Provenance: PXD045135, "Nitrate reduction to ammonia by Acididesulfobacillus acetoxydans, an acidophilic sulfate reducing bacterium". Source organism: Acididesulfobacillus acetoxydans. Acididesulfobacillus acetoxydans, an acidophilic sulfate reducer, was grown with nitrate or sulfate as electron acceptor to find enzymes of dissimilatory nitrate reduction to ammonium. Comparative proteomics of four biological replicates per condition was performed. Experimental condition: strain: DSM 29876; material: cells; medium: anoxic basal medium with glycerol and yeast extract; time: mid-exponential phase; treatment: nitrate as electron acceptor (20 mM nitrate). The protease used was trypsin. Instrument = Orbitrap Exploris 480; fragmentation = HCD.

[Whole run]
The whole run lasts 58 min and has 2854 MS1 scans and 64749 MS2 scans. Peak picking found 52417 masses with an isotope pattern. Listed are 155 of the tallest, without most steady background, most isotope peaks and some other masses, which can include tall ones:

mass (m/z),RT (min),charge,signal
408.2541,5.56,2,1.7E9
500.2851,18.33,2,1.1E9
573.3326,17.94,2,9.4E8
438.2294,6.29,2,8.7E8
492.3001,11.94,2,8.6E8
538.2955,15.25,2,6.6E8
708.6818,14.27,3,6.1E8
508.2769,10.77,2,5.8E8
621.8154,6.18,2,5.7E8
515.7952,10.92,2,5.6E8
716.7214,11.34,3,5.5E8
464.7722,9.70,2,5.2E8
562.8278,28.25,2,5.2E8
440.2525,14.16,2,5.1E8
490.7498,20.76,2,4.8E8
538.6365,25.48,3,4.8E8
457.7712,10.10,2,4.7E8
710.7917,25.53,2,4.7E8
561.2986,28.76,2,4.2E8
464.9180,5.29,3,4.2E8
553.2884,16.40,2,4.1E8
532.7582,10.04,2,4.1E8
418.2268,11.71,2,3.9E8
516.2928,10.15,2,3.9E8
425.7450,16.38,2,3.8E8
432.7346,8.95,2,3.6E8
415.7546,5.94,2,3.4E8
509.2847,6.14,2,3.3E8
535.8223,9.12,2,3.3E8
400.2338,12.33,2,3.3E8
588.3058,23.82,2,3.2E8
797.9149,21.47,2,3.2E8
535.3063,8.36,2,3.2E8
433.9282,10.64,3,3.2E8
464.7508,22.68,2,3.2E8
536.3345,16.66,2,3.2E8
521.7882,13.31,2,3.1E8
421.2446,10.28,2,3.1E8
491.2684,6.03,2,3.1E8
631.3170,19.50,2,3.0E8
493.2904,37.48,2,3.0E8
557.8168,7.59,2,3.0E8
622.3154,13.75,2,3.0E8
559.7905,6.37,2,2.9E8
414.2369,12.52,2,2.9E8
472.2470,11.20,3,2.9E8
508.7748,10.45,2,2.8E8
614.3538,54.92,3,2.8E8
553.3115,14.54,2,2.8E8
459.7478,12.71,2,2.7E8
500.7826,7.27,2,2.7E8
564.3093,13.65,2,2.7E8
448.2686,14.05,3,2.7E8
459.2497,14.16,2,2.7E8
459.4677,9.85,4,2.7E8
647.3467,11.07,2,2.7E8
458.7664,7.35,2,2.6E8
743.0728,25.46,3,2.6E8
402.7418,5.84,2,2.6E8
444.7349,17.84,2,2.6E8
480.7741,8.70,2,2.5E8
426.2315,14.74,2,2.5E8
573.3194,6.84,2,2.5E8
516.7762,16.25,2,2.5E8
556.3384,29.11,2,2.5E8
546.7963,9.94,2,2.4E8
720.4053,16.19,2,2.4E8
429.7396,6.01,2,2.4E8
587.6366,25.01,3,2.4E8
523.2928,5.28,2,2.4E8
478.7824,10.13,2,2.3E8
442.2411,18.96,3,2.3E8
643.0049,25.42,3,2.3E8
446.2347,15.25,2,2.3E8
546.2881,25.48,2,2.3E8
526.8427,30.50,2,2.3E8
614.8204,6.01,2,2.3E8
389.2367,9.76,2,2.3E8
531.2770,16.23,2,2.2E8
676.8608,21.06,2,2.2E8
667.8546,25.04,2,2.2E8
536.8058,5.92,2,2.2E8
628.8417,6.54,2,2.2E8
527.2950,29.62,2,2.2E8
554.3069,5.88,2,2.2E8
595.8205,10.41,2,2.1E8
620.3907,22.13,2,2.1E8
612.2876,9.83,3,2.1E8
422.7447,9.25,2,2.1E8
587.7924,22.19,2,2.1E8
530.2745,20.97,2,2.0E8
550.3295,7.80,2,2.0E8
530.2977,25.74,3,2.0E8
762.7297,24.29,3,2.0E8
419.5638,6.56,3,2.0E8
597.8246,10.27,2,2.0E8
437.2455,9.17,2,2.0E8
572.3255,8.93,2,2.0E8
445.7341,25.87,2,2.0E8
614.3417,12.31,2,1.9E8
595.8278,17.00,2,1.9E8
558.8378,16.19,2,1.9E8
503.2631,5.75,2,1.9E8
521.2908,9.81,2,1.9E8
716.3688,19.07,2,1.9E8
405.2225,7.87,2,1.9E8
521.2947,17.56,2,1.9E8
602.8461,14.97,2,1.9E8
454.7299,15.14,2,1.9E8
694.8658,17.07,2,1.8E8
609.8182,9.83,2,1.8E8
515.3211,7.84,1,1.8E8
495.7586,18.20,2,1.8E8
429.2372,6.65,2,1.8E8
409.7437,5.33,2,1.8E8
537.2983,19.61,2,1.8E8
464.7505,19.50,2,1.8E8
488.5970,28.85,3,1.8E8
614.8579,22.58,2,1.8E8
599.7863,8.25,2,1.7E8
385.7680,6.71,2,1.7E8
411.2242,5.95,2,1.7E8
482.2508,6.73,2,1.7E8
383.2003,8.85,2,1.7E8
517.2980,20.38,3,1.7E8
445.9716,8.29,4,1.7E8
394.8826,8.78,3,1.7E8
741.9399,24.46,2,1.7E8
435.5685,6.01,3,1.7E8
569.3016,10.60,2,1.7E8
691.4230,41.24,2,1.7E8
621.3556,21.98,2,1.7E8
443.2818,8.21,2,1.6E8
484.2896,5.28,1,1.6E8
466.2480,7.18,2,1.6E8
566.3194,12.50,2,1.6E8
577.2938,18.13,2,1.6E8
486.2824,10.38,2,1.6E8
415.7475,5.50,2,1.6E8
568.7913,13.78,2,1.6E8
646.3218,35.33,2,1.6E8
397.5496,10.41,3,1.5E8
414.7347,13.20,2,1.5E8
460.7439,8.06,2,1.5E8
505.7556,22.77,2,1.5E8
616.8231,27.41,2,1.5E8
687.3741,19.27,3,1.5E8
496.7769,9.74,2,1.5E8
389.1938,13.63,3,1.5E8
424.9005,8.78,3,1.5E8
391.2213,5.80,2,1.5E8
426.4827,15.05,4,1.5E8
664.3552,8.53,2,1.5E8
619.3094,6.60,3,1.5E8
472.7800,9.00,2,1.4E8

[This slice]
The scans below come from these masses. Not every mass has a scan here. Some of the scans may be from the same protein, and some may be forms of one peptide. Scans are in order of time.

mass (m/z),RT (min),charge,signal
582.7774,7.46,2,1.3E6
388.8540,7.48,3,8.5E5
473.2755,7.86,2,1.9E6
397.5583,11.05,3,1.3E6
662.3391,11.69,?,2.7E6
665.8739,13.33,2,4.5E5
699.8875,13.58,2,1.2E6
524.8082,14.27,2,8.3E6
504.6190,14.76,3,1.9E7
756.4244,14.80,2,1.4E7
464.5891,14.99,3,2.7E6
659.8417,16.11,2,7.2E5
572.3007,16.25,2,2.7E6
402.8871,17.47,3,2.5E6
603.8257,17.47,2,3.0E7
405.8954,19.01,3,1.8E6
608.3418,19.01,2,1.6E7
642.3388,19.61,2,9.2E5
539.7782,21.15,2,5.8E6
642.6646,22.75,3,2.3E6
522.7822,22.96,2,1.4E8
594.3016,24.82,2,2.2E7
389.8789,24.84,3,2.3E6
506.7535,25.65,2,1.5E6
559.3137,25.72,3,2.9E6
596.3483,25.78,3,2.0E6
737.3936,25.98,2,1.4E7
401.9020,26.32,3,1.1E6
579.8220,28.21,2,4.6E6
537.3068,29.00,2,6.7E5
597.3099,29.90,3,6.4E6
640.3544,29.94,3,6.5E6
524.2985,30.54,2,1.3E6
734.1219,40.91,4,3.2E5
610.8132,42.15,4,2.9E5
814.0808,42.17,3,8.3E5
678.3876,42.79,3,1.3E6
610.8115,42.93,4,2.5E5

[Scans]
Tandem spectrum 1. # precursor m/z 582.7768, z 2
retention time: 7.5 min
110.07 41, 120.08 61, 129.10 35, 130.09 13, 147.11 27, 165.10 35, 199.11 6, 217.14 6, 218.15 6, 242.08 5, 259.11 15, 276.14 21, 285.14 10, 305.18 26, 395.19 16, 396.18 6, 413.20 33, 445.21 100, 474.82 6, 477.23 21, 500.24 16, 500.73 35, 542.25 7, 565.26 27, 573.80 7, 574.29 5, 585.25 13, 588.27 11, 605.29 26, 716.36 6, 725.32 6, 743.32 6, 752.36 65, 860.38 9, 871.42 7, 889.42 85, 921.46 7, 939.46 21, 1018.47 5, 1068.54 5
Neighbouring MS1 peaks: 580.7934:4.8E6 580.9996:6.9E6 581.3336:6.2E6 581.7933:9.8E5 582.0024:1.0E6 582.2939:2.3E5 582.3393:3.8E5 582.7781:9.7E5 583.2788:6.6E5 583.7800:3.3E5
Peptide: FQHFQGDSAK
Chance of being right: 99%
Alternative assignments: none close
From: Altronate oxidoreductase (DEACI_0488, A0A8S0VYP0)
Peak annotations:
imm(H) 110.07
imm(F) 120.08
y1-H2O 129.10
y1-NH3 130.09
y1 147.11
y2 218.15
b2-NH3 259.11
b2 276.14
internal HF 285.14
y3 305.18
b3-H2O 395.19
b3 413.20
y8++ 445.21
y5 477.23
y9-H2O++ 500.24
y9-NH3++ 500.73
b4-H2O 542.25
y6-NH3 588.27
y6 605.29
y7 752.36
y8-H2O 871.42
y8 889.42

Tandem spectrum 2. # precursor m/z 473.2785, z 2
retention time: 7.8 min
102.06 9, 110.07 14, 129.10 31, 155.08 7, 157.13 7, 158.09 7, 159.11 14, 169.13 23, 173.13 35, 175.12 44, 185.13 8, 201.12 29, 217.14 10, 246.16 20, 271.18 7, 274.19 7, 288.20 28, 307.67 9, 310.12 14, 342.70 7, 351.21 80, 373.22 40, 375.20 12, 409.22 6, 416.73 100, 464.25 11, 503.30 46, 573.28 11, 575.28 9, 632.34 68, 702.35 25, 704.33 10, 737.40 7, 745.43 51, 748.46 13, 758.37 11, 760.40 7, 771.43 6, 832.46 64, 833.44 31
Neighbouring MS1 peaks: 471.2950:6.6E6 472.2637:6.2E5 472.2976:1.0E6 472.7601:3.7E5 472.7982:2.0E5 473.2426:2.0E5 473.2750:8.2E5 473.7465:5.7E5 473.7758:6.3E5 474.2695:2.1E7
Peptide: ISLEKEAR
Chance of being right: 90%
Alternative assignments: none close
From: histidine kinase (DEACI_0998, A0A8S0Y274)
Peak annotations:
imm(E) 102.06
y1-NH3 158.09
a2 173.13
y1 175.12
b2 201.12
y2 246.16
y5-H2O++ 307.67
y6++ 373.22
y3 375.20
y7++ 416.73
y4 503.30
y5 632.34
y6 745.43
b7 771.43
y7 832.46

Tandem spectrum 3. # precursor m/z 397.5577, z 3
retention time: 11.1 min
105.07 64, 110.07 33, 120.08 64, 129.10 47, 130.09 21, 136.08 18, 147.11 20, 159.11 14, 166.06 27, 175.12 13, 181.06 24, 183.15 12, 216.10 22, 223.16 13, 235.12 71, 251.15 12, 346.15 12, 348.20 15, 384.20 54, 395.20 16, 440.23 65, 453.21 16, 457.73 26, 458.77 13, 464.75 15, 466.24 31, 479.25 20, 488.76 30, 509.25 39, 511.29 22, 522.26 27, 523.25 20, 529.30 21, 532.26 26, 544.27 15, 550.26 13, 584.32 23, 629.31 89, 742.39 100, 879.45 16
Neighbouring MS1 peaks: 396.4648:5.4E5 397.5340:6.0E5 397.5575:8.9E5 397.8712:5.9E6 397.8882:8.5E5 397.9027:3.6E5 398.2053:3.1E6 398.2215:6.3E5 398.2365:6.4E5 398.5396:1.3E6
Peptide: SVHEPLQT(-h2o)GLK
Chance of being right: 70%
Alternative assignments: anything else (30%)
From: ATP synthase subunit alpha (atpA, A0A8S0W1Q7), if the peptide is right
Peak annotations:
imm(H) 110.07
y1-H2O 129.10
y1-NH3 130.09
y1 147.11
y3++ 159.11
b4 453.21
b9++ 466.24
y5-NH3 511.29
b5 550.26

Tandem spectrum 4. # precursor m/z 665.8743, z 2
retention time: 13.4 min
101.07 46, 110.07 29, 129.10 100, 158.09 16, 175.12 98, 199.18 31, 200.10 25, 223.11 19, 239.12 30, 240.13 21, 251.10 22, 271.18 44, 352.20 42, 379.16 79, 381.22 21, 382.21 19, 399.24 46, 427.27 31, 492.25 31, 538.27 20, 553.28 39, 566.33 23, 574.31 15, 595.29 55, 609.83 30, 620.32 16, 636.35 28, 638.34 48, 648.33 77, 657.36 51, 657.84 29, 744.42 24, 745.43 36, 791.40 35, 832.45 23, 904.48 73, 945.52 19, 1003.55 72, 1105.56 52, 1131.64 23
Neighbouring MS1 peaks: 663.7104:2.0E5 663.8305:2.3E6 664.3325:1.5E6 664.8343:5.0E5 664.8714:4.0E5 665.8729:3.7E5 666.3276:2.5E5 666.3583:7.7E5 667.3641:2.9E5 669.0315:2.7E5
Peptide: AQKVLSDELTAR
Chance of being right: 90%
Alternative assignments: none close
From: ATP synthase subunit alpha (atpA, A0A8S0W1Q7)
Peak annotations:
imm(Q) 101.07
y1-NH3 158.09
y1 175.12
b2 200.10
b4 427.27
y10++ 566.33
prec-NH3++ 657.36
y7 791.40
y8 904.48
y9 1003.55
y10 1131.64

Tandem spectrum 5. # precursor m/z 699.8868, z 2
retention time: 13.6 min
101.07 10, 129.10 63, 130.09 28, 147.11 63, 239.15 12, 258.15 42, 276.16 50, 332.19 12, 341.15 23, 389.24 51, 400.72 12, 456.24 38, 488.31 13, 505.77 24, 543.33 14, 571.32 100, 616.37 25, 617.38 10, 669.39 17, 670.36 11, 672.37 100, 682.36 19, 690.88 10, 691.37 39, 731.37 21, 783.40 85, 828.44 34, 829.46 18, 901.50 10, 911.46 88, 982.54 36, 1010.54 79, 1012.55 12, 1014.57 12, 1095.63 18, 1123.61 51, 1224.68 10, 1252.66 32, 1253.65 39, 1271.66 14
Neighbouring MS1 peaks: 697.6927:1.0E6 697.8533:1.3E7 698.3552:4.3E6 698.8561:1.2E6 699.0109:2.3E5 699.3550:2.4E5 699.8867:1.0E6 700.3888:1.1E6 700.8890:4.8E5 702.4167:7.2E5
Peptide: VRESVPDQVLEK
Chance of being right: 99%
Alternative assignments: none close
From: histidine kinase (DEACI_0998, A0A8S0Y274)
Peak annotations:
imm(Q) 101.07
y1-H2O 129.10
y1-NH3 130.09
y1 147.11
b2-NH3 239.15
y2-H2O 258.15
y2 276.16
internal PDQ 341.15
y3 389.24
b8++ 456.24
y4 488.31
b9++ 505.77
a5 543.33
b5 571.32
y5 616.37
prec-H2O++ 690.88
prec-NH3++ 691.37
b7 783.40
y7 828.44
b8 911.46
a9 982.54
b9 1010.54
a10 1095.63
b10 1123.61
b11 1252.66

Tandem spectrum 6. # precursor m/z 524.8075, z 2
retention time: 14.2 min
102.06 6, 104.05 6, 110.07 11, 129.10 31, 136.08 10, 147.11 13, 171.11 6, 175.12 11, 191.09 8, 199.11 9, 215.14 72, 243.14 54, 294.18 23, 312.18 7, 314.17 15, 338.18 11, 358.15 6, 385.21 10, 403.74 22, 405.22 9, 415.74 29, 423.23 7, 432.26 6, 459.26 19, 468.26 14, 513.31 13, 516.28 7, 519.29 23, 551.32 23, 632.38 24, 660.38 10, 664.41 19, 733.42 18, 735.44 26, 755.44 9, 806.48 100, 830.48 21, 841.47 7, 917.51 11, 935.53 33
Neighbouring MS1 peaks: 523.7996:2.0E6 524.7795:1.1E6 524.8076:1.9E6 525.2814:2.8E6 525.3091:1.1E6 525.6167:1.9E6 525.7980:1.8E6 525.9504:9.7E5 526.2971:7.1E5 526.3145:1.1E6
Peptide: LEAAIKEFK
Chance of being right: 99%
Alternative assignments: none close
From: ATP synthase subunit alpha (atpA, A0A8S0W1Q7)
Peak annotations:
imm(E) 102.06
y1-H2O 129.10
y1 147.11
a2 215.14
b2 243.14
y2 294.18
b3 314.17
b4 385.21
y7++ 403.74
y3-H2O 405.22
y3 423.23
y8-H2O++ 459.26
y8++ 468.26
y4 551.32
y5 664.41
y6 735.44
b7 755.44
y7 806.48
y8-H2O 917.51
y8 935.53

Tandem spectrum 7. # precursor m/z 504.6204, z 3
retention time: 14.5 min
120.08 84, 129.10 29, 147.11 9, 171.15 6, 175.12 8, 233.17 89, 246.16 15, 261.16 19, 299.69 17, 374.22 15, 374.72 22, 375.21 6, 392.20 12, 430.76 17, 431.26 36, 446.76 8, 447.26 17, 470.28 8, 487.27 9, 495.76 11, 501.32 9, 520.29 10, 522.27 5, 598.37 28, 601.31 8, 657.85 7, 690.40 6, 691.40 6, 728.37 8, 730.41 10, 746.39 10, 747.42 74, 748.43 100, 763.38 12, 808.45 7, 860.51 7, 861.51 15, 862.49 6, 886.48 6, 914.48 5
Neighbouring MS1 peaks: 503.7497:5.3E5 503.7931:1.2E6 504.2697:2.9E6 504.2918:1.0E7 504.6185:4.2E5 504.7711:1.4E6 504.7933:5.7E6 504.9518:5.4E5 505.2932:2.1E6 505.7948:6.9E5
Peptide: YRPIESPAPGVVAR
Chance of being right: 90%
Alternative assignments: none close
From: ATP synthase subunit alpha (atpA, A0A8S0W1Q7)
Peak annotations:
y1 175.12
y2 246.16
y6++ 299.69
y5 501.32
y6 598.37
b6-H2O 728.37
b6 746.39
a8 886.48
b8 914.48
Likely interfering peptide: FLGGIKNMK, charge 2, m/z 504.29; its peaks: y1 147.11, b2 261.16, y3 392.20, y4 520.29, y6 690.40, y7 747.42, y8 860.51

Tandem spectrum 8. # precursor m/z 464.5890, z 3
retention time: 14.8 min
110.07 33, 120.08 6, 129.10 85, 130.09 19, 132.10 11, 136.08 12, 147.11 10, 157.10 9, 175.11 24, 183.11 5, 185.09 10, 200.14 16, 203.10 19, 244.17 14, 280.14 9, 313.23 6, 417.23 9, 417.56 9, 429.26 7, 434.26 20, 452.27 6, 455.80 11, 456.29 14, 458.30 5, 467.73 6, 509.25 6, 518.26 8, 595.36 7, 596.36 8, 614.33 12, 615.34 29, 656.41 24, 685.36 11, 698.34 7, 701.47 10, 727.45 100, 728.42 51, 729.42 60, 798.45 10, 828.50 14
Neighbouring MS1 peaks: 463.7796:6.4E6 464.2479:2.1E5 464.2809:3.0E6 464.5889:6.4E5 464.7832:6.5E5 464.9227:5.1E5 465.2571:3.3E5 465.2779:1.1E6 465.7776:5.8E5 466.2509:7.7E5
Peptide: AAHVDGFVHTLPK
Chance of being right: 99%
Alternative assignments: none close
From: ABC transporter (DEACI_0864, A0A8S0WEK1)
Peak annotations:
imm(H) 110.07
imm(F) 120.08
y1-H2O 129.10
y1-NH3 130.09
y1 147.11
y2 244.17
b3 280.14
y11+++ 417.23
y11+++ 13C 417.56
y4 458.30
b9++ 467.73
b10-H2O++ 509.25
b10++ 518.26
y5 595.36
b7 698.34

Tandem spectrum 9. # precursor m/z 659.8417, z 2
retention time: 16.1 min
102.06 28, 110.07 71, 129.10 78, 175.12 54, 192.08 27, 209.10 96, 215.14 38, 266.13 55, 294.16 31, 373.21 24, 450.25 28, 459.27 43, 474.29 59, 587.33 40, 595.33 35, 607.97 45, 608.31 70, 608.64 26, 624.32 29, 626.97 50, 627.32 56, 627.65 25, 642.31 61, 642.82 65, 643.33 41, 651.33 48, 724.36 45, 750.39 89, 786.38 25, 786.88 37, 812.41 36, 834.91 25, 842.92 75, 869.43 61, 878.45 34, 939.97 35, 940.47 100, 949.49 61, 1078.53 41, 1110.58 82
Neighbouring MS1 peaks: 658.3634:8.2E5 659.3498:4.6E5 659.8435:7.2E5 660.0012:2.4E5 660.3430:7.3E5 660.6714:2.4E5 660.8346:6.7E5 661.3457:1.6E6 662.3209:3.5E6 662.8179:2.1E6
Peptide: AHGIAGPWPAGER
Chance of being right: 99%
Alternative assignments: none close
From: histidine kinase (DEACI_0998, A0A8S0Y274)
Peak annotations:
imm(E) 102.06
imm(H) 110.07
y1 175.12
b2 209.10
b3 266.13
b5 450.25
y12++ 624.32
prec-NH3++ 651.33
y7 812.41
y8 869.43
y9 940.47
y11 1110.58

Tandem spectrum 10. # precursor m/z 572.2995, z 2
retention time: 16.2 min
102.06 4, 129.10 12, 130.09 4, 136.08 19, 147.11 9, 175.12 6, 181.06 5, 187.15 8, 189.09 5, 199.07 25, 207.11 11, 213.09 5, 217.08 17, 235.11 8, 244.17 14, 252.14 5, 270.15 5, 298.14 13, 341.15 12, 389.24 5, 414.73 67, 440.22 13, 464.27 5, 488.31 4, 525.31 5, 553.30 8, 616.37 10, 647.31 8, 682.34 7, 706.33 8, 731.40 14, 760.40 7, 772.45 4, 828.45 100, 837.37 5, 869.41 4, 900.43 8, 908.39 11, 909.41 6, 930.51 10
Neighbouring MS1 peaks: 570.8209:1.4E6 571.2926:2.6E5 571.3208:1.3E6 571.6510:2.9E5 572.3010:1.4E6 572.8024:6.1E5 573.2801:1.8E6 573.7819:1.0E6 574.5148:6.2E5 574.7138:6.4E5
Relative to scan 5, this peptide measures about 255.17 Da lighter. The peaks in common include that scan's y1, y3, y4, y5 and y7.
Peptide: ESVPDQVLEK
Chance of being right: 99%
Alternative assignments: none close
From: histidine kinase (DEACI_0998, A0A8S0Y274)
Peak annotations:
a1 102.06
y1-H2O 129.10
y1-NH3 130.09
y1 147.11
a2 189.09
b2-H2O 199.07
internal PD 213.09
b2 217.08
b3-H2O 298.14
internal PDQ 341.15
y3 389.24
y7++ 414.73
internal VPDQ 440.22
y8++ 464.27
y4 488.31
internal PDQVL 553.30
y5 616.37
internal PDQVLE 682.34
y6 731.40
y7 828.45

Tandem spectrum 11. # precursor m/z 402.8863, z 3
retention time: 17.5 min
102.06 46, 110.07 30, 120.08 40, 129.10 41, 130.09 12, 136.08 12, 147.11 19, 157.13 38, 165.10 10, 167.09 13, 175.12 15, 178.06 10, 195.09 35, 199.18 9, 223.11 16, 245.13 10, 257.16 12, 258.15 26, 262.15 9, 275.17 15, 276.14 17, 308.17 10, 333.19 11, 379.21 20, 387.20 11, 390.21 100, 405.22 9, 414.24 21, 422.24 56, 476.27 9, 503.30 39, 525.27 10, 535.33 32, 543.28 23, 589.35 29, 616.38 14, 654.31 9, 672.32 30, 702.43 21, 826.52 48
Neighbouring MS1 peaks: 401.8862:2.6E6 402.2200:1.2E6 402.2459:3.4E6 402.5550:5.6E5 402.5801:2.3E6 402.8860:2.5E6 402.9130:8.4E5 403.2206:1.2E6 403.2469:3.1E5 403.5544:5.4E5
Peptide: KLGDEELFQK
Chance of being right: 99%
Alternative assignments: none close
From: 4Fe-4S ferredoxin-type, iron-sulphur binding domain protein (DEACI_0458, A0A8S0W6G6)
Peak annotations:
imm(E) 102.06
imm(F) 120.08
y1-H2O 129.10
y1-NH3 130.09
y1 147.11
y2-H2O 257.16
y2-NH3 258.15
y2 275.17
b4 414.24
y3 422.24
b5-H2O 525.27
y4 535.33
b5 543.28
b6-H2O 654.31
b6 672.32
Likely interfering peptide: ALGHPILLGASR, charge 3, m/z 402.25; its peaks: y1 175.12, y2 262.15, y3 333.19, b4 379.21, y4 390.21, b5 476.27, y5 503.30, b6 589.35, y6 616.38, b7 702.43, y8 826.52

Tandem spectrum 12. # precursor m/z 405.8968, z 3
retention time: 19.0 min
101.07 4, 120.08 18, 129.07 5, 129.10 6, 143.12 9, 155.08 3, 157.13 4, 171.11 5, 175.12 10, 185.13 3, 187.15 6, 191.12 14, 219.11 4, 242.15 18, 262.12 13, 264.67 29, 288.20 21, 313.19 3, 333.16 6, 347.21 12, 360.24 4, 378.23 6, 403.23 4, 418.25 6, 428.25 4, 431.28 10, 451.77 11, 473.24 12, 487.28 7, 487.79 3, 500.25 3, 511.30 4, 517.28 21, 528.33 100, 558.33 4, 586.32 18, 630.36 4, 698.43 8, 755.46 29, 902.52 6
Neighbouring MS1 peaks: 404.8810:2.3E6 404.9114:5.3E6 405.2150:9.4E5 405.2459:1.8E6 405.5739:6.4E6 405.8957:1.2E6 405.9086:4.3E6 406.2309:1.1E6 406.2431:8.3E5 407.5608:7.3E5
Peptide: SAKADILNDIR
Chance of being right: 99%
Alternative assignments: none close
From: ATP synthase subunit alpha (atpA, A0A8S0W1Q7)
Peak annotations:
y1 175.12
y2 288.20
y3 403.23
internal KADI 428.25
b5 473.24
y4-NH3 500.25
y4 517.28
a6 558.33
b6 586.32
y5 630.36
Likely interfering peptide: AGLAFGGIPAGKR, charge 3, m/z 405.57; its peaks: b2 129.07, b3 242.15, b4 313.19, y3 360.24, y4 431.28, y5 528.33, y7 698.43, y8 755.46, y9 902.52

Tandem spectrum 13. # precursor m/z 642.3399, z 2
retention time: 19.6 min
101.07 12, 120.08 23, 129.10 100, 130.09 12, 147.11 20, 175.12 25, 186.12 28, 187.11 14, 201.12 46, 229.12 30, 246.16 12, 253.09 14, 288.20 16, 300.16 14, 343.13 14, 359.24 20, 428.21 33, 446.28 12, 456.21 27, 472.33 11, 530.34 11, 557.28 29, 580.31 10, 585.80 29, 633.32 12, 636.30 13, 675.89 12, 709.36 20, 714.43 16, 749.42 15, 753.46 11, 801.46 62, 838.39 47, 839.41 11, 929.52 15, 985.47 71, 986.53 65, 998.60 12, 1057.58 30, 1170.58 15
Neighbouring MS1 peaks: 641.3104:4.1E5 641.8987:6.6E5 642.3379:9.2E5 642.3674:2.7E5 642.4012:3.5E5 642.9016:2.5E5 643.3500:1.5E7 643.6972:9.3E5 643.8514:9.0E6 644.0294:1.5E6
Peptide: IGKFEEEYLR
Chance of being right: 99%
Alternative assignments: none close
From: ATP synthase subunit alpha (atpA, A0A8S0W1Q7)
Peak annotations:
imm(F) 120.08
y1 175.12
y2 288.20
b4 446.28
y8++ 557.28
y4 580.31
y9++ 585.80
prec-H2O++ 633.32
y5 709.36
y6 838.39
y7 985.47
y9 1170.58

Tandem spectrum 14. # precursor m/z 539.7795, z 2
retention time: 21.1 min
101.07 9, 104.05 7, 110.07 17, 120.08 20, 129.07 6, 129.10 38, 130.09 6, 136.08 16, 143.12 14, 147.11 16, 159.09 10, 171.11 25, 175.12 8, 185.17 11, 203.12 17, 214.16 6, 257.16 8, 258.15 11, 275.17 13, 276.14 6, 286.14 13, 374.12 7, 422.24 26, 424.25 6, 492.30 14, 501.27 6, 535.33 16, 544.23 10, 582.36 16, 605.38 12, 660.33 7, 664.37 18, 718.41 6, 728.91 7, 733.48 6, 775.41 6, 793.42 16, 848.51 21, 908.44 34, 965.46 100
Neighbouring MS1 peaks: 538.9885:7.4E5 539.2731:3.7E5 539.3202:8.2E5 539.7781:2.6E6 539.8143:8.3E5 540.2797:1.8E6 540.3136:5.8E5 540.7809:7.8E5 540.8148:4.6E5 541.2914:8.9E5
Relative to scan 11, this peptide measures about 128.09 Da lighter. The peaks in common include scan 11's y1, y2, y3 and y4. Shifted by that mass: that scan's b4 to 286.14 (b3 here), b6 to 544.23 (b5 here).
Peptide: LGDEELFQK
Chance of being right: 99%
Alternative assignments: none close
From: 4Fe-4S ferredoxin-type, iron-sulphur binding domain protein (DEACI_0458, A0A8S0W6G6)
Peak annotations:
imm(Q) 101.07
imm(F) 120.08
y1-H2O 129.10
y1-NH3 130.09
a2 143.12
y1 147.11
b2 171.11
y2-H2O 257.16
a3 258.15
y2 275.17
internal FQ 276.14
b3 286.14
internal DEE 374.12
y3 422.24
y4 535.33
b5 544.23
y5 664.37
y6-H2O 775.41
y6 793.42
y7 908.44
y8 965.46
Likely interfering peptide: MVDKIIGFR, charge 2, m/z 539.81; its peaks: y1 175.12, y4 492.30, y5 605.38, y6 733.48, y7 848.51

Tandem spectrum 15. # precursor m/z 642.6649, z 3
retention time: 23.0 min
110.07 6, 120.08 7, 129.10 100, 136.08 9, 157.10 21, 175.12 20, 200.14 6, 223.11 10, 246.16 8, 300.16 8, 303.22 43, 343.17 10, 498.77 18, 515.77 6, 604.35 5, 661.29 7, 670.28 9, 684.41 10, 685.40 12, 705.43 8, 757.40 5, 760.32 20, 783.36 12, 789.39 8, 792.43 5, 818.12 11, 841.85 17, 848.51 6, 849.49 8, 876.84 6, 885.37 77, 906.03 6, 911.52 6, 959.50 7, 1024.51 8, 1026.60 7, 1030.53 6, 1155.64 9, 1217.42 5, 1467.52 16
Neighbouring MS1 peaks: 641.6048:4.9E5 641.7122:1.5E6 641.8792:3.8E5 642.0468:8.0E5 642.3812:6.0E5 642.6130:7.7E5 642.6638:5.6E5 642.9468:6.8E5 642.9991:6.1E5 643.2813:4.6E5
Peptide: RADPDDLLAGIKEENGGR
Chance of being right: 99%
Alternative assignments: none close
From: histidine kinase (DEACI_0998, A0A8S0Y274)
Peak annotations:
y1 175.12
b3 343.17
y10++ 515.77
y6 661.29
b6 670.28
b7 783.36
y7 789.39
y9 959.50
b10 1024.51
y10 1030.53

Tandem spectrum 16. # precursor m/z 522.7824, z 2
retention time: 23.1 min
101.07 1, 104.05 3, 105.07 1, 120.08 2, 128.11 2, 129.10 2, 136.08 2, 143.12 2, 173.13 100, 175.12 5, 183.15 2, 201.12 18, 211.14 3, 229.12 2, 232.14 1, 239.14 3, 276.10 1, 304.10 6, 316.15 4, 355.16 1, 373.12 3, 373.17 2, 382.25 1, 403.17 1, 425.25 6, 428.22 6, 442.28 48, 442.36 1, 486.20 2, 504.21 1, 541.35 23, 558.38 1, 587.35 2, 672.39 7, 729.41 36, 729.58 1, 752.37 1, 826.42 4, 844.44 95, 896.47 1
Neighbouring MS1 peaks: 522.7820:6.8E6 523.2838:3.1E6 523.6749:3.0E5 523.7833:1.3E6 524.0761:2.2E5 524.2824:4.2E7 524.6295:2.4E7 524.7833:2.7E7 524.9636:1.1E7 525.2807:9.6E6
Peptide: SIDGMVPIGR
Chance of being right: 99%
Alternative assignments: none close
From: ATP synthase subunit alpha (atpA, A0A8S0W1Q7)
Peak annotations:
imm(M) 104.05
a2 173.13
y1 175.12
internal PI-CO 183.15
b2 201.12
internal PI 211.14
internal ID 229.12
y2 232.14
internal DGM 304.10
b3 316.15
b4-H2O 355.16
b4 373.17
internal DGMV 403.17
y4-NH3 425.25
y4 442.28
b5-H2O 486.20
b5 504.21
y5 541.35
y6 672.39
y7 729.41
y8-H2O 826.42
y8 844.44

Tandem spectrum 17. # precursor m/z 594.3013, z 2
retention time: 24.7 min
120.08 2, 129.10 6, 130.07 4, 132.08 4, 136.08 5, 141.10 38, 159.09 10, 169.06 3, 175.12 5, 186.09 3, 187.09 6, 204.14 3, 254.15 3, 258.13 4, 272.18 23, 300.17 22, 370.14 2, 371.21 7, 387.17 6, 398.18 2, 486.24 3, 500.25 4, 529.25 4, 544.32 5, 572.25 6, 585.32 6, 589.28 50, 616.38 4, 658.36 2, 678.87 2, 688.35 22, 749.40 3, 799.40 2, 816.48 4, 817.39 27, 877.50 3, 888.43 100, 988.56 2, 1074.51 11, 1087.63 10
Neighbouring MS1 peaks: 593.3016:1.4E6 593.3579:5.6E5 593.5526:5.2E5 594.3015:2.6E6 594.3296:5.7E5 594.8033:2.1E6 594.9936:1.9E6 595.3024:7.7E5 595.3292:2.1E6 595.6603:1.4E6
Peptide: IWAEVPMGER
Chance of being right: 99%
Alternative assignments: none close
From: 4Fe-4S ferredoxin-type, iron-sulphur binding domain protein (DEACI_0458, A0A8S0W6G6)
Peak annotations:
imm(W) 159.09
y1 175.12
internal WA 258.13
a2 272.18
b2 300.17
b3 371.21
internal WAE 387.17
internal WAEV 486.24
b4 500.25
y9-NH3++ 529.25
y5-NH3 572.25
y5 589.28
y6 688.35
y7 817.39
y8 888.43
y9 1074.51

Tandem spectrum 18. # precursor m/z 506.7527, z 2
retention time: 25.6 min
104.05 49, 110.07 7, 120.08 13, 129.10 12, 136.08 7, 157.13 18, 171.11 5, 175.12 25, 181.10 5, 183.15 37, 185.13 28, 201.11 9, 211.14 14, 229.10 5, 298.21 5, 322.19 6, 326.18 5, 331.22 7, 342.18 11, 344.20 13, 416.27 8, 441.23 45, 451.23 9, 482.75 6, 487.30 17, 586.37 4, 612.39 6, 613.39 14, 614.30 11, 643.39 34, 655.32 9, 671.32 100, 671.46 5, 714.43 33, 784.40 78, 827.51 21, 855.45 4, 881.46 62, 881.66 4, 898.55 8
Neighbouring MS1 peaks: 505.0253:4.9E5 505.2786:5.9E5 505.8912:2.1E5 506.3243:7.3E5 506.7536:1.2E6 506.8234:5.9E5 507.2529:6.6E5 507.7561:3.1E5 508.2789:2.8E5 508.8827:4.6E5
Peptide: MPLGYFER
Chance of being right: 99%
Alternative assignments: none close
From: ABC transporter (DEACI_0864, A0A8S0WEK1)
Peak annotations:
imm(M) 104.05
imm(F) 120.08
imm(Y) 136.08
internal LG 171.11
y1 175.12
internal PL-CO 183.15
a2 201.11
internal PL 211.14
b2 229.10
b3 342.18
y7++ 441.23
y3 451.23
y4 614.30
y5 671.32
y6 784.40
y7 881.46
Likely interfering peptide: IALAGVAGLAR, charge 2, m/z 506.32; its peaks: b2 185.13, b3 298.21, y4 416.27, y5 487.30, y6 586.37, y7 643.39, y8 714.43, y9 827.51, y10 898.55

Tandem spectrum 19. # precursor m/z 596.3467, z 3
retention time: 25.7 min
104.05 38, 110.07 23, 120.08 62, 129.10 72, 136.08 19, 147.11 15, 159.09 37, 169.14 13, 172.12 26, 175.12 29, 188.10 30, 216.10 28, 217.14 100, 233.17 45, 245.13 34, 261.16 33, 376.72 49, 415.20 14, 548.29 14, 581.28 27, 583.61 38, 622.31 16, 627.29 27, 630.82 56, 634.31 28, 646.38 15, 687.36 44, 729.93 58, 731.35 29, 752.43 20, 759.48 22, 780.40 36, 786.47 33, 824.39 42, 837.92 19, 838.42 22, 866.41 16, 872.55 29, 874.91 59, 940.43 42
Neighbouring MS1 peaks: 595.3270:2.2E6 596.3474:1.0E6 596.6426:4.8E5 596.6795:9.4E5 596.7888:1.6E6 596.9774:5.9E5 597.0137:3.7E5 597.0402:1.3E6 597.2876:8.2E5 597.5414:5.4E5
Peptide: NTITEEKVLLEELKK
Chance of being right: 90%
Alternative assignments: none close
From: Glycerol operon regulatory protein (DEACI_1570, A0A8S0XWB2)
Peak annotations:
y1-H2O 129.10
y1 147.11
a2 188.10
b2 216.10
y5 646.38
y12++ 729.93
y13++ 786.47
y7 872.55

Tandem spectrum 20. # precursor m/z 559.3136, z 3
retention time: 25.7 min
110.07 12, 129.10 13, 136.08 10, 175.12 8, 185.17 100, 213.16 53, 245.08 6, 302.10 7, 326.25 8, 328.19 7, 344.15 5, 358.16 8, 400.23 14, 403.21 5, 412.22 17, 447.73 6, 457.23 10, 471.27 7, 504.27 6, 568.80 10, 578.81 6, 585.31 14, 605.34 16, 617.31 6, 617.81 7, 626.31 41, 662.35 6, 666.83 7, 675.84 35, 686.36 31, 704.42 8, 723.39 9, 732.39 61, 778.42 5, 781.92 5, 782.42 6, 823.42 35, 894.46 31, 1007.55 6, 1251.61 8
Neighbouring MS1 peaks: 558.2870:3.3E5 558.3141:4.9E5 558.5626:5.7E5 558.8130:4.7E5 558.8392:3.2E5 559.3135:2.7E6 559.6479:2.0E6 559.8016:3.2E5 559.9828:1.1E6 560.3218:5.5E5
Peptide: LVLVDELAHTNAPGAR
Chance of being right: 99%
Alternative assignments: none close
From: histidine kinase (DEACI_0998, A0A8S0Y274)
Peak annotations:
imm(H) 110.07
y1 175.12
a2 185.17
b2 213.16
internal DE 245.08
b3 326.25
internal LVD 328.19
internal VDE 344.15
internal DEL 358.16
y4 400.23
y8-H2O++ 403.21
y8++ 412.22
y9++ 447.73
internal LVDE 457.23
y5 471.27
y10++ 504.27
y11++ 568.80
y6 585.31
y12-H2O++ 617.31
y12-H2O++ 13C 617.81
y12++ 626.31
y13-H2O++ 666.83
y13++ 675.84
y7 686.36
y14-H2O++ 723.39
y14++ 732.39
y15++ 781.92
y15++ 13C 782.42
y8 823.42
y9 894.46
y10 1007.55
y12 1251.61

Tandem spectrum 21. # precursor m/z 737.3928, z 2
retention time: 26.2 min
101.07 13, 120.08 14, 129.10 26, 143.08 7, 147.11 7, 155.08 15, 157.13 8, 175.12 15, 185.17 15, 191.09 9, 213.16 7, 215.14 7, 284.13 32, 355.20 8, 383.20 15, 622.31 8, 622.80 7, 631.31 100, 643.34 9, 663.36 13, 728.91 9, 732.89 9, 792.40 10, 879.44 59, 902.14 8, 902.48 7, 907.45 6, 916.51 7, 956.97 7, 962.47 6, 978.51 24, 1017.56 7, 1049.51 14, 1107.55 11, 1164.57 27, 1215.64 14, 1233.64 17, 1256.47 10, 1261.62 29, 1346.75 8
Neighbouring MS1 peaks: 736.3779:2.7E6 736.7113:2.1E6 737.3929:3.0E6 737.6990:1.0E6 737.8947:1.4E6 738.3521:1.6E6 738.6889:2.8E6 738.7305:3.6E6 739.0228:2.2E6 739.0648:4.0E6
Peptide: LVPGEVSENFNIR
Chance of being right: 99%
Alternative assignments: none close
From: 4Fe-4S ferredoxin-type, iron-sulphur binding domain protein (DEACI_0458, A0A8S0W6G6)
Peak annotations:
imm(F) 120.08
internal PG 155.08
y1 175.12
a2 185.17
b2 213.16
internal PGE 284.13
internal VPGE 383.20
y11-H2O++ 622.31
y11-NH3++ 622.80
y11++ 631.31
y5 663.36
y6 792.40
y7 879.44
y8 978.51
y9 1107.55
y10 1164.57
y11 1261.62

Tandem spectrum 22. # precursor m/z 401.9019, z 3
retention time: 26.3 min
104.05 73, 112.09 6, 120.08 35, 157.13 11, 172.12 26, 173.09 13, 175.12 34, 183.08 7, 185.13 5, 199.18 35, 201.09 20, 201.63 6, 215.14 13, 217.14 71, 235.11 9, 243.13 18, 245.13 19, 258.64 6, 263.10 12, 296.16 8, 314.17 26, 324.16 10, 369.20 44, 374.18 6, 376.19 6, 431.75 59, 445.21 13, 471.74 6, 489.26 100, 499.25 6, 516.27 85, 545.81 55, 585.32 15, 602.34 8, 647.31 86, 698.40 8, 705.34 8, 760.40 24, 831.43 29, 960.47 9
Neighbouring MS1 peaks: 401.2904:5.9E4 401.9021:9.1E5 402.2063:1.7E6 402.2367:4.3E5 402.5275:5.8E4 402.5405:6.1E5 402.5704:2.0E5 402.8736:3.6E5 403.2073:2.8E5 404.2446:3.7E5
Peptide: IIDFLAEARR
Chance of being right: 99%
Alternative assignments: none close
From: Glycerol operon regulatory protein (DEACI_1570, A0A8S0XWB2)
Peak annotations:
imm(R-NH3) 112.09
imm(F) 120.08
y1 175.12
a2 199.18
y3++ 201.63
internal LAE-H2O 296.16
internal LAE 314.17
internal IDF 376.19
y7++ 431.75
y9++ 545.81
y5-NH3 585.32
y5 602.34
y6-NH3 698.40
Likely interfering peptide: MLEAIMFGHR, charge 3, m/z 402.21; its peaks: b2 245.13, y3 369.20, b3 374.18, b4 445.21, y4 516.27, y5 647.31, y6 760.40, y7 831.43, y8 960.47

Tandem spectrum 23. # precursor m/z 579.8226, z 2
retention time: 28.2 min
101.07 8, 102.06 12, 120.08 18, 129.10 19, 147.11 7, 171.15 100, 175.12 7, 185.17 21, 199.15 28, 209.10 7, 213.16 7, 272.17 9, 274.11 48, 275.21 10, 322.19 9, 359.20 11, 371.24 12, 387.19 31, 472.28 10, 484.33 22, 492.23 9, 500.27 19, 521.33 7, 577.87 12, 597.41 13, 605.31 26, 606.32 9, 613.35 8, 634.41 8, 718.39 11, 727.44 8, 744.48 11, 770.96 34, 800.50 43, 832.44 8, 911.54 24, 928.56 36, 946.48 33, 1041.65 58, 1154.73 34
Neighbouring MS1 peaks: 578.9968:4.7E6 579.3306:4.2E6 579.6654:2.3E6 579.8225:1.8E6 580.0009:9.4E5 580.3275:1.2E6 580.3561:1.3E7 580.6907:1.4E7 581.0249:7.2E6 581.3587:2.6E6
Peptide: LVNNILDMAR
Chance of being right: 99%
Alternative assignments: none close
From: histidine kinase (DEACI_0998, A0A8S0Y274)
Peak annotations:
y1 175.12
a2 185.17
b2 213.16
y4 492.23
y5 605.31
y7 832.44
y8 946.48
Likely interfering peptide: AHLLNGQEQFLLVPR, charge 3, m/z 579.00; its peaks: b2 209.10, y2 272.17, b3 322.19, y3 371.24, y4 484.33, y5 597.41, y6 744.48

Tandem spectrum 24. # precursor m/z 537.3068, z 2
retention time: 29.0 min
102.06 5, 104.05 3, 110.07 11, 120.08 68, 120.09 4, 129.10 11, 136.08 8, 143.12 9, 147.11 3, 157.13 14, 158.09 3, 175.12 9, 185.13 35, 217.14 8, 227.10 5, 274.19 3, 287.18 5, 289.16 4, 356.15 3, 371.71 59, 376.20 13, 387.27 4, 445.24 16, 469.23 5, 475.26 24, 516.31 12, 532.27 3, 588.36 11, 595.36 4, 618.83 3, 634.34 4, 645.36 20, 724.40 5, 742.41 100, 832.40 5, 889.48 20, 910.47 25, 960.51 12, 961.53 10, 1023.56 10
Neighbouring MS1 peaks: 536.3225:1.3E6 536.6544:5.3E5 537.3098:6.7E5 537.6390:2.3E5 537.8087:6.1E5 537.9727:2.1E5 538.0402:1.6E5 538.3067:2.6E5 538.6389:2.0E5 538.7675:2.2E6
Peptide: LAFPEELVR
Chance of being right: 99%
Alternative assignments: none close
From: 4Fe-4S ferredoxin-type, iron-sulphur binding domain protein (DEACI_0458, A0A8S0W6G6)
Peak annotations:
imm(E) 102.06
imm(F) 120.08
a2 157.13
y1-NH3 158.09
y1 175.12
b2 185.13
internal PE 227.10
y2 274.19
internal PEE 356.15
y6++ 371.71
y3 387.27
y7++ 445.24
internal PEEL 469.23
y4 516.31
y5 645.36
y6-H2O 724.40
y6 742.41
y7 889.48
y8 960.51

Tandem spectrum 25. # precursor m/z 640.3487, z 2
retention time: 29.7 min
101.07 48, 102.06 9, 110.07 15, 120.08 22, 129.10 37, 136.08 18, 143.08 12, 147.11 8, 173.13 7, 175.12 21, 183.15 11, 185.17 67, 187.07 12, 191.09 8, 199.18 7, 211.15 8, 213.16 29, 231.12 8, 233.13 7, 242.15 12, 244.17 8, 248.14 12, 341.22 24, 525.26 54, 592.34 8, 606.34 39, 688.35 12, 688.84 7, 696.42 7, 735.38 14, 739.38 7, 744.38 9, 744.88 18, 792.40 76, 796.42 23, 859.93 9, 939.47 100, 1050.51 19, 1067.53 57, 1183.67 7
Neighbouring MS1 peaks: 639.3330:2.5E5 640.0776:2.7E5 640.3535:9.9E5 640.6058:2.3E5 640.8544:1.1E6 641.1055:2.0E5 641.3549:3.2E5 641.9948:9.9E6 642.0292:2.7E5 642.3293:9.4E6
Peptide: VIQFGEGNFLR
Chance of being right: 99%
Alternative assignments: none close
From: Altronate oxidoreductase (DEACI_0488, A0A8S0VYP0)
Peak annotations:
imm(Q) 101.07
imm(E) 102.06
imm(F) 120.08
y1 175.12
a2 185.17
internal GE 187.07
b2 213.16
internal IQ 242.15
b3 341.22
y9-H2O++ 525.26
y5 606.34
y6 735.38
y7 792.40
y8 939.47
y9-NH3 1050.51
y9 1067.53

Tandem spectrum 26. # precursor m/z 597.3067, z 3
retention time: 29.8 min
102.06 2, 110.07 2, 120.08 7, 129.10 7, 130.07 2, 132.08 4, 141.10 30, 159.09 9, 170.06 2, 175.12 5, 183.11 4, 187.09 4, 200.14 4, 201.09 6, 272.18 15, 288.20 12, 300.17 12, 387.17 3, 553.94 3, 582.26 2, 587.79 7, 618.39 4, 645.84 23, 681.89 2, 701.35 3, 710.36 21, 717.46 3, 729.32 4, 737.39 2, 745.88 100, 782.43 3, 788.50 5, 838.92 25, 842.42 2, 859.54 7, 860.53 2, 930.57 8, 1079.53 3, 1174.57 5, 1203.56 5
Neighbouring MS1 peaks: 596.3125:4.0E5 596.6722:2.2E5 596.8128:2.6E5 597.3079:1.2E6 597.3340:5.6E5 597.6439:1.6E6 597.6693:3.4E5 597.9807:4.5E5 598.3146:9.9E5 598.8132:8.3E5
Peptide: IWAEVPMGERFGELR
Chance of being right: 90%
Alternative assignments: none close
From: 4Fe-4S ferredoxin-type, iron-sulphur binding domain protein (DEACI_0458, A0A8S0W6G6)
Peak annotations:
imm(E) 102.06
imm(F) 120.08
imm(W) 159.09
y1 175.12
internal AE 201.09
a2 272.18
y2 288.20
b2 300.17
internal WAE 387.17
y10-NH3++ 587.79
y11++ 645.84
y12-H2O++ 701.35
y12++ 710.36
y13++ 745.88
y14++ 838.92
y10-NH3 1174.57
Likely interfering peptide: QVAEGDFLAAAVTLKEK, charge 3, m/z 597.33; its peaks: y5 618.39, y6 717.46, y7 788.50, y9 930.57

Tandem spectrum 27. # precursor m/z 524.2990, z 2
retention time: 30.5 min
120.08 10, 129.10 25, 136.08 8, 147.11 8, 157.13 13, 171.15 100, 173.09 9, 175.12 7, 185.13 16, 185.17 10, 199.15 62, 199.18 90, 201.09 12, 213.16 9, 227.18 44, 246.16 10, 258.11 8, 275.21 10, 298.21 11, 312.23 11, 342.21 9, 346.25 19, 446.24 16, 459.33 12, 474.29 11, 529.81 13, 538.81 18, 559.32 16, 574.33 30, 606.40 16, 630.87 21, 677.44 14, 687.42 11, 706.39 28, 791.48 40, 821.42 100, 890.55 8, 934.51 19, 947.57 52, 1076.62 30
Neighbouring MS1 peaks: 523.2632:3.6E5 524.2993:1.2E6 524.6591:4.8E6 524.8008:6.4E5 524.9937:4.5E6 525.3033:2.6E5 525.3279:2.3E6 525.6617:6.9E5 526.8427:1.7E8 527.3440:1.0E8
Peptide: IIDFLAEAR
Chance of being right: 99%
Alternative assignments: none close
From: Glycerol operon regulatory protein (DEACI_1570, A0A8S0XWB2)
Peak annotations:
imm(F) 120.08
y1 175.12
a2 199.18
b2 227.18
y2 246.16
b3 342.21
y4 446.24
y5 559.32
y6 706.39
y7 821.42
y8 934.51
Likely interfering peptide: VVILAEGVNAFIAKK, charge 3, m/z 524.66; its peaks: y1 147.11, b2 199.15, y2 275.21, b3 312.23, y3 346.25, y4 459.33, y5 606.40, y6 677.44, y7 791.48, y8 890.55, y9 947.57, y10 1076.62

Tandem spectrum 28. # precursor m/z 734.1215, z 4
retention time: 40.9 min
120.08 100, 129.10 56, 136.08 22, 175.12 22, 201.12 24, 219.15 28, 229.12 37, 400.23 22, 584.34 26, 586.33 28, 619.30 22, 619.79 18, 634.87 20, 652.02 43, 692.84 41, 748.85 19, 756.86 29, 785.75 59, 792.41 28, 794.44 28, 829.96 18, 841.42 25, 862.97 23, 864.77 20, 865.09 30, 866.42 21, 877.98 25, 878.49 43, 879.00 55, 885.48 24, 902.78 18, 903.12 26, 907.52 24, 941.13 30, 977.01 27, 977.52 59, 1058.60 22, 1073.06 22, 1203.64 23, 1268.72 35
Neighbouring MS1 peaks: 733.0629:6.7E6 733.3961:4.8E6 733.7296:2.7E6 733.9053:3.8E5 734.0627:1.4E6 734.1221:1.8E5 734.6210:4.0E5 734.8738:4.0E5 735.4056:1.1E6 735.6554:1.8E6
Peptide: LDLASYRELAAFAQFGSDLDKM(ox)TQAR
Chance of being right: 90%
Alternative assignments: none close
From: ATP synthase subunit alpha (atpA, A0A8S0W1Q7)
Peak annotations:
imm(F) 120.08
imm(Y) 136.08
y1 175.12
a2 201.12
b2 229.12
y11++ 619.30
y12++ 692.84
y13++ 756.86
y23+++ 864.77
b11 1203.64

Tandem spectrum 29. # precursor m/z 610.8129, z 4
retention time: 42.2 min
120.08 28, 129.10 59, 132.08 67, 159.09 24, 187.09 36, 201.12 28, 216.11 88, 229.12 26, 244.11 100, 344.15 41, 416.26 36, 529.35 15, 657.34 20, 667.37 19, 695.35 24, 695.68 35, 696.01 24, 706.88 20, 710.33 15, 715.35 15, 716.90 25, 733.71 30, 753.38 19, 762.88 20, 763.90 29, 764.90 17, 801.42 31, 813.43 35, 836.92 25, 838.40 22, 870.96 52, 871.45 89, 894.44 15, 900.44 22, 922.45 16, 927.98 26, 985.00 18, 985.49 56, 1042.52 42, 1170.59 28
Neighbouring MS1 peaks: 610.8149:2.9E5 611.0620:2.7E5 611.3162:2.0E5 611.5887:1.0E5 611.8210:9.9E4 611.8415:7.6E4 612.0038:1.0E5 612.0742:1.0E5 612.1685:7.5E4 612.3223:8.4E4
Relative to scan 13, this peptide measures about 1156.56 Da heavier. The peaks in common include that scan's y6, y7 and y9.
Peptide: GWIDDIDVDKIGKFEEEYLR
Chance of being right: 90%
Alternative assignments: none close
From: ATP synthase subunit alpha (atpA, A0A8S0W1Q7)
Peak annotations:
imm(F) 120.08
imm(W) 159.09
a2 216.11
b2 244.11
internal IDD 344.15
y17+++ 695.35
y17+++ 13C 695.68
y12++ 763.90
y13++ 813.43
y6 838.40
y14++ 870.96
y14++ 13C 871.45
b16-NH3++ 922.45
y16++ 985.00
y7 985.49
y17++ 1042.52
y9 1170.59

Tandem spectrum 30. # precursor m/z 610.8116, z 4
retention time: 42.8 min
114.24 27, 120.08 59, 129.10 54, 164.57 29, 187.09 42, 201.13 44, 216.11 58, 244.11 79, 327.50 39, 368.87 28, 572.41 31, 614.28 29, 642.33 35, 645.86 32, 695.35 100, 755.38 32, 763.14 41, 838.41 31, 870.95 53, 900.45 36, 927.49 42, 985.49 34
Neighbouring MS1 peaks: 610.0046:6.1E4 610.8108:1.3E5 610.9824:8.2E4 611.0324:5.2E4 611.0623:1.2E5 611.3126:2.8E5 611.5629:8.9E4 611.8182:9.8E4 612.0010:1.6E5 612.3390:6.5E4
The same precursor as scan 29. Recurring here: that scan's b2, y6, y14++ and y17+++.
Peptide: GWIDDIDVDKIGKFEEEYLR
Chance of being right: 90%
Alternative assignments: none close
From: ATP synthase subunit alpha (atpA, A0A8S0W1Q7)
Peak annotations:
imm(F) 120.08
a2 216.11
b2 244.11
y10++ 642.33
y17+++ 695.35
y12-NH3++ 755.38
y6 838.41
y14++ 870.95
y15++ 927.49

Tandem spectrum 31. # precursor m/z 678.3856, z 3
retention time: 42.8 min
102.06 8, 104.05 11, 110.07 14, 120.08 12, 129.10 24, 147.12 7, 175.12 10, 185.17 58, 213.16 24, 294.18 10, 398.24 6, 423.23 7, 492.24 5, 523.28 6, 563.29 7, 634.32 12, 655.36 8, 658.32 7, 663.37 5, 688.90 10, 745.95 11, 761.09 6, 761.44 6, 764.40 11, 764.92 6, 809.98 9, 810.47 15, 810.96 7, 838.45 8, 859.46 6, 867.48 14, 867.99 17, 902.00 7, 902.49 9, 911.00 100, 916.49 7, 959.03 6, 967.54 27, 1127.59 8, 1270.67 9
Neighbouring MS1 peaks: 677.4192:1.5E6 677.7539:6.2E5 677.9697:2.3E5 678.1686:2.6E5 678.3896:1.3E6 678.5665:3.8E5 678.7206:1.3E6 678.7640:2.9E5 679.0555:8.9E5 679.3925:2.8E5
Against scan 6, the neutral mass is about 984.53 Da heavier. Shared peaks include scan 6's y1, y2 and y3.
Peptide: VLSDELTARLEAAIKEFK
Chance of being right: 90%
Alternative assignments: none close
From: ATP synthase subunit alpha (atpA, A0A8S0W1Q7)
Peak annotations:
imm(E) 102.06
imm(F) 120.08
y1-H2O 129.10
y1 147.12
a2 185.17
b2 213.16
y2 294.18
y3 423.23
y12++ 688.90
y14++ 809.98
y14++ 13C 810.47
y15++ 867.48
y16-H2O++ 902.00
y16-NH3++ 902.49
y16++ 911.00
y17-NH3++ 959.03
y17++ 967.54

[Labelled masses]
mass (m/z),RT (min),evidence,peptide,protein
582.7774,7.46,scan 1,FQHFQGDSAK,Altronate oxidoreductase (A0A8S0VYP0)
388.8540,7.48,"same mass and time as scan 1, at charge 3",FQHFQGDSAK,Altronate oxidoreductase (A0A8S0VYP0)
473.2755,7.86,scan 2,ISLEKEAR,histidine kinase (A0A8S0Y274)
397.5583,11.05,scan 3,SVHEPLQT(-h2o)GLK (uncertain),"atpA, if the peptide is right"
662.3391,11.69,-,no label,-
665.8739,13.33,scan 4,AQKVLSDELTAR,atpA
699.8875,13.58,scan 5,VRESVPDQVLEK,histidine kinase (A0A8S0Y274)
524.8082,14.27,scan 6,LEAAIKEFK,atpA
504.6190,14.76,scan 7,YRPIESPAPGVVAR,atpA
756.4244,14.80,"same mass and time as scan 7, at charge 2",YRPIESPAPGVVAR,atpA
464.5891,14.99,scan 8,AAHVDGFVHTLPK,ABC transporter (A0A8S0WEK1)
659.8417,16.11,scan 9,AHGIAGPWPAGER,histidine kinase (A0A8S0Y274)
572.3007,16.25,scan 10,ESVPDQVLEK,histidine kinase (A0A8S0Y274)
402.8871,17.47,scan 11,KLGDEELFQK,"4Fe-4S ferredoxin-type, iron-sulphur binding domain protein (A0A8S0W6G6)"
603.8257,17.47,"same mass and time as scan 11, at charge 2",KLGDEELFQK,"4Fe-4S ferredoxin-type, iron-sulphur binding domain protein (A0A8S0W6G6)"
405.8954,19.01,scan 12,SAKADILNDIR,atpA
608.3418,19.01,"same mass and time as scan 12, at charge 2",SAKADILNDIR,atpA
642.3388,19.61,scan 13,IGKFEEEYLR,atpA
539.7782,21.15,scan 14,LGDEELFQK,"4Fe-4S ferredoxin-type, iron-sulphur binding domain protein (A0A8S0W6G6)"
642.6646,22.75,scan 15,RADPDDLLAGIKEENGGR,histidine kinase (A0A8S0Y274)
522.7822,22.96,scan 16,SIDGMVPIGR,atpA
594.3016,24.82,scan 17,IWAEVPMGER,"4Fe-4S ferredoxin-type, iron-sulphur binding domain protein (A0A8S0W6G6)"
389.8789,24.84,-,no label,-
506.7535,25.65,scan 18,MPLGYFER,ABC transporter (A0A8S0WEK1)
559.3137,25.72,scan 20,LVLVDELAHTNAPGAR,histidine kinase (A0A8S0Y274)
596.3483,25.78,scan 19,NTITEEKVLLEELKK,Glycerol operon regulatory protein (A0A8S0XWB2)
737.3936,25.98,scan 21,LVPGEVSENFNIR,"4Fe-4S ferredoxin-type, iron-sulphur binding domain protein (A0A8S0W6G6)"
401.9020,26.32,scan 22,IIDFLAEARR,Glycerol operon regulatory protein (A0A8S0XWB2)
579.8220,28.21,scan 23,LVNNILDMAR,histidine kinase (A0A8S0Y274)
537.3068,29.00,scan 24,LAFPEELVR,"4Fe-4S ferredoxin-type, iron-sulphur binding domain protein (A0A8S0W6G6)"
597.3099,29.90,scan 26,IWAEVPMGERFGELR,"4Fe-4S ferredoxin-type, iron-sulphur binding domain protein (A0A8S0W6G6)"
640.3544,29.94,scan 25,VIQFGEGNFLR,Altronate oxidoreductase (A0A8S0VYP0)
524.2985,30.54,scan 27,IIDFLAEAR,Glycerol operon regulatory protein (A0A8S0XWB2)
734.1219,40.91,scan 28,LDLASYRELAAFAQFGSDLDKM(ox)TQAR,atpA
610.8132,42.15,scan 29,GWIDDIDVDKIGKFEEEYLR,atpA
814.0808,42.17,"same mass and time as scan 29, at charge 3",GWIDDIDVDKIGKFEEEYLR,atpA
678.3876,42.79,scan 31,VLSDELTARLEAAIKEFK,atpA
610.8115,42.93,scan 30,GWIDDIDVDKIGKFEEEYLR,atpA

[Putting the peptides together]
- Scans 1 and 25: 2 peptides of Altronate oxidoreductase (DEACI_0488, A0A8S0VYP0). These scans cover residues 33-43 and 168-177 of its 508 residues.
- Scans 2, 5, 9, 10, 15, 20 and 23: 7 peptides of histidine kinase (DEACI_0998, A0A8S0Y274). These scans cover residues 6-23, 104-119, 161-172, 238-250, 648-655 and 721-730 of its 905 residues.
- Scans 4, 6, 7, 12, 13, 16, 28, 29, 30 and 31: 9 peptides of ATP synthase subunit alpha (atpA, A0A8S0W1Q7). These scans cover residues 131-144, 157-166, 389-414, 448-467 and 471-502 of its 507 residues. Scan 3 may belong here too.
- Scans 8 and 18: 2 peptides of ABC transporter (DEACI_0864, A0A8S0WEK1). These scans cover residues 148-155 and 493-505 of its 626 residues.
- Scans 11, 14, 17, 21, 24 and 26: 6 peptides of 4Fe-4S ferredoxin-type, iron-sulphur binding domain protein (DEACI_0458, A0A8S0W6G6). These scans cover residues 40-52, 198-207, 264-272 and 324-338 of its 390 residues.
- Scans 19, 22 and 27: 3 peptides of Glycerol operon regulatory protein (DEACI_1570, A0A8S0XWB2). These scans cover residues 21-30 and 175-189 of its 270 residues.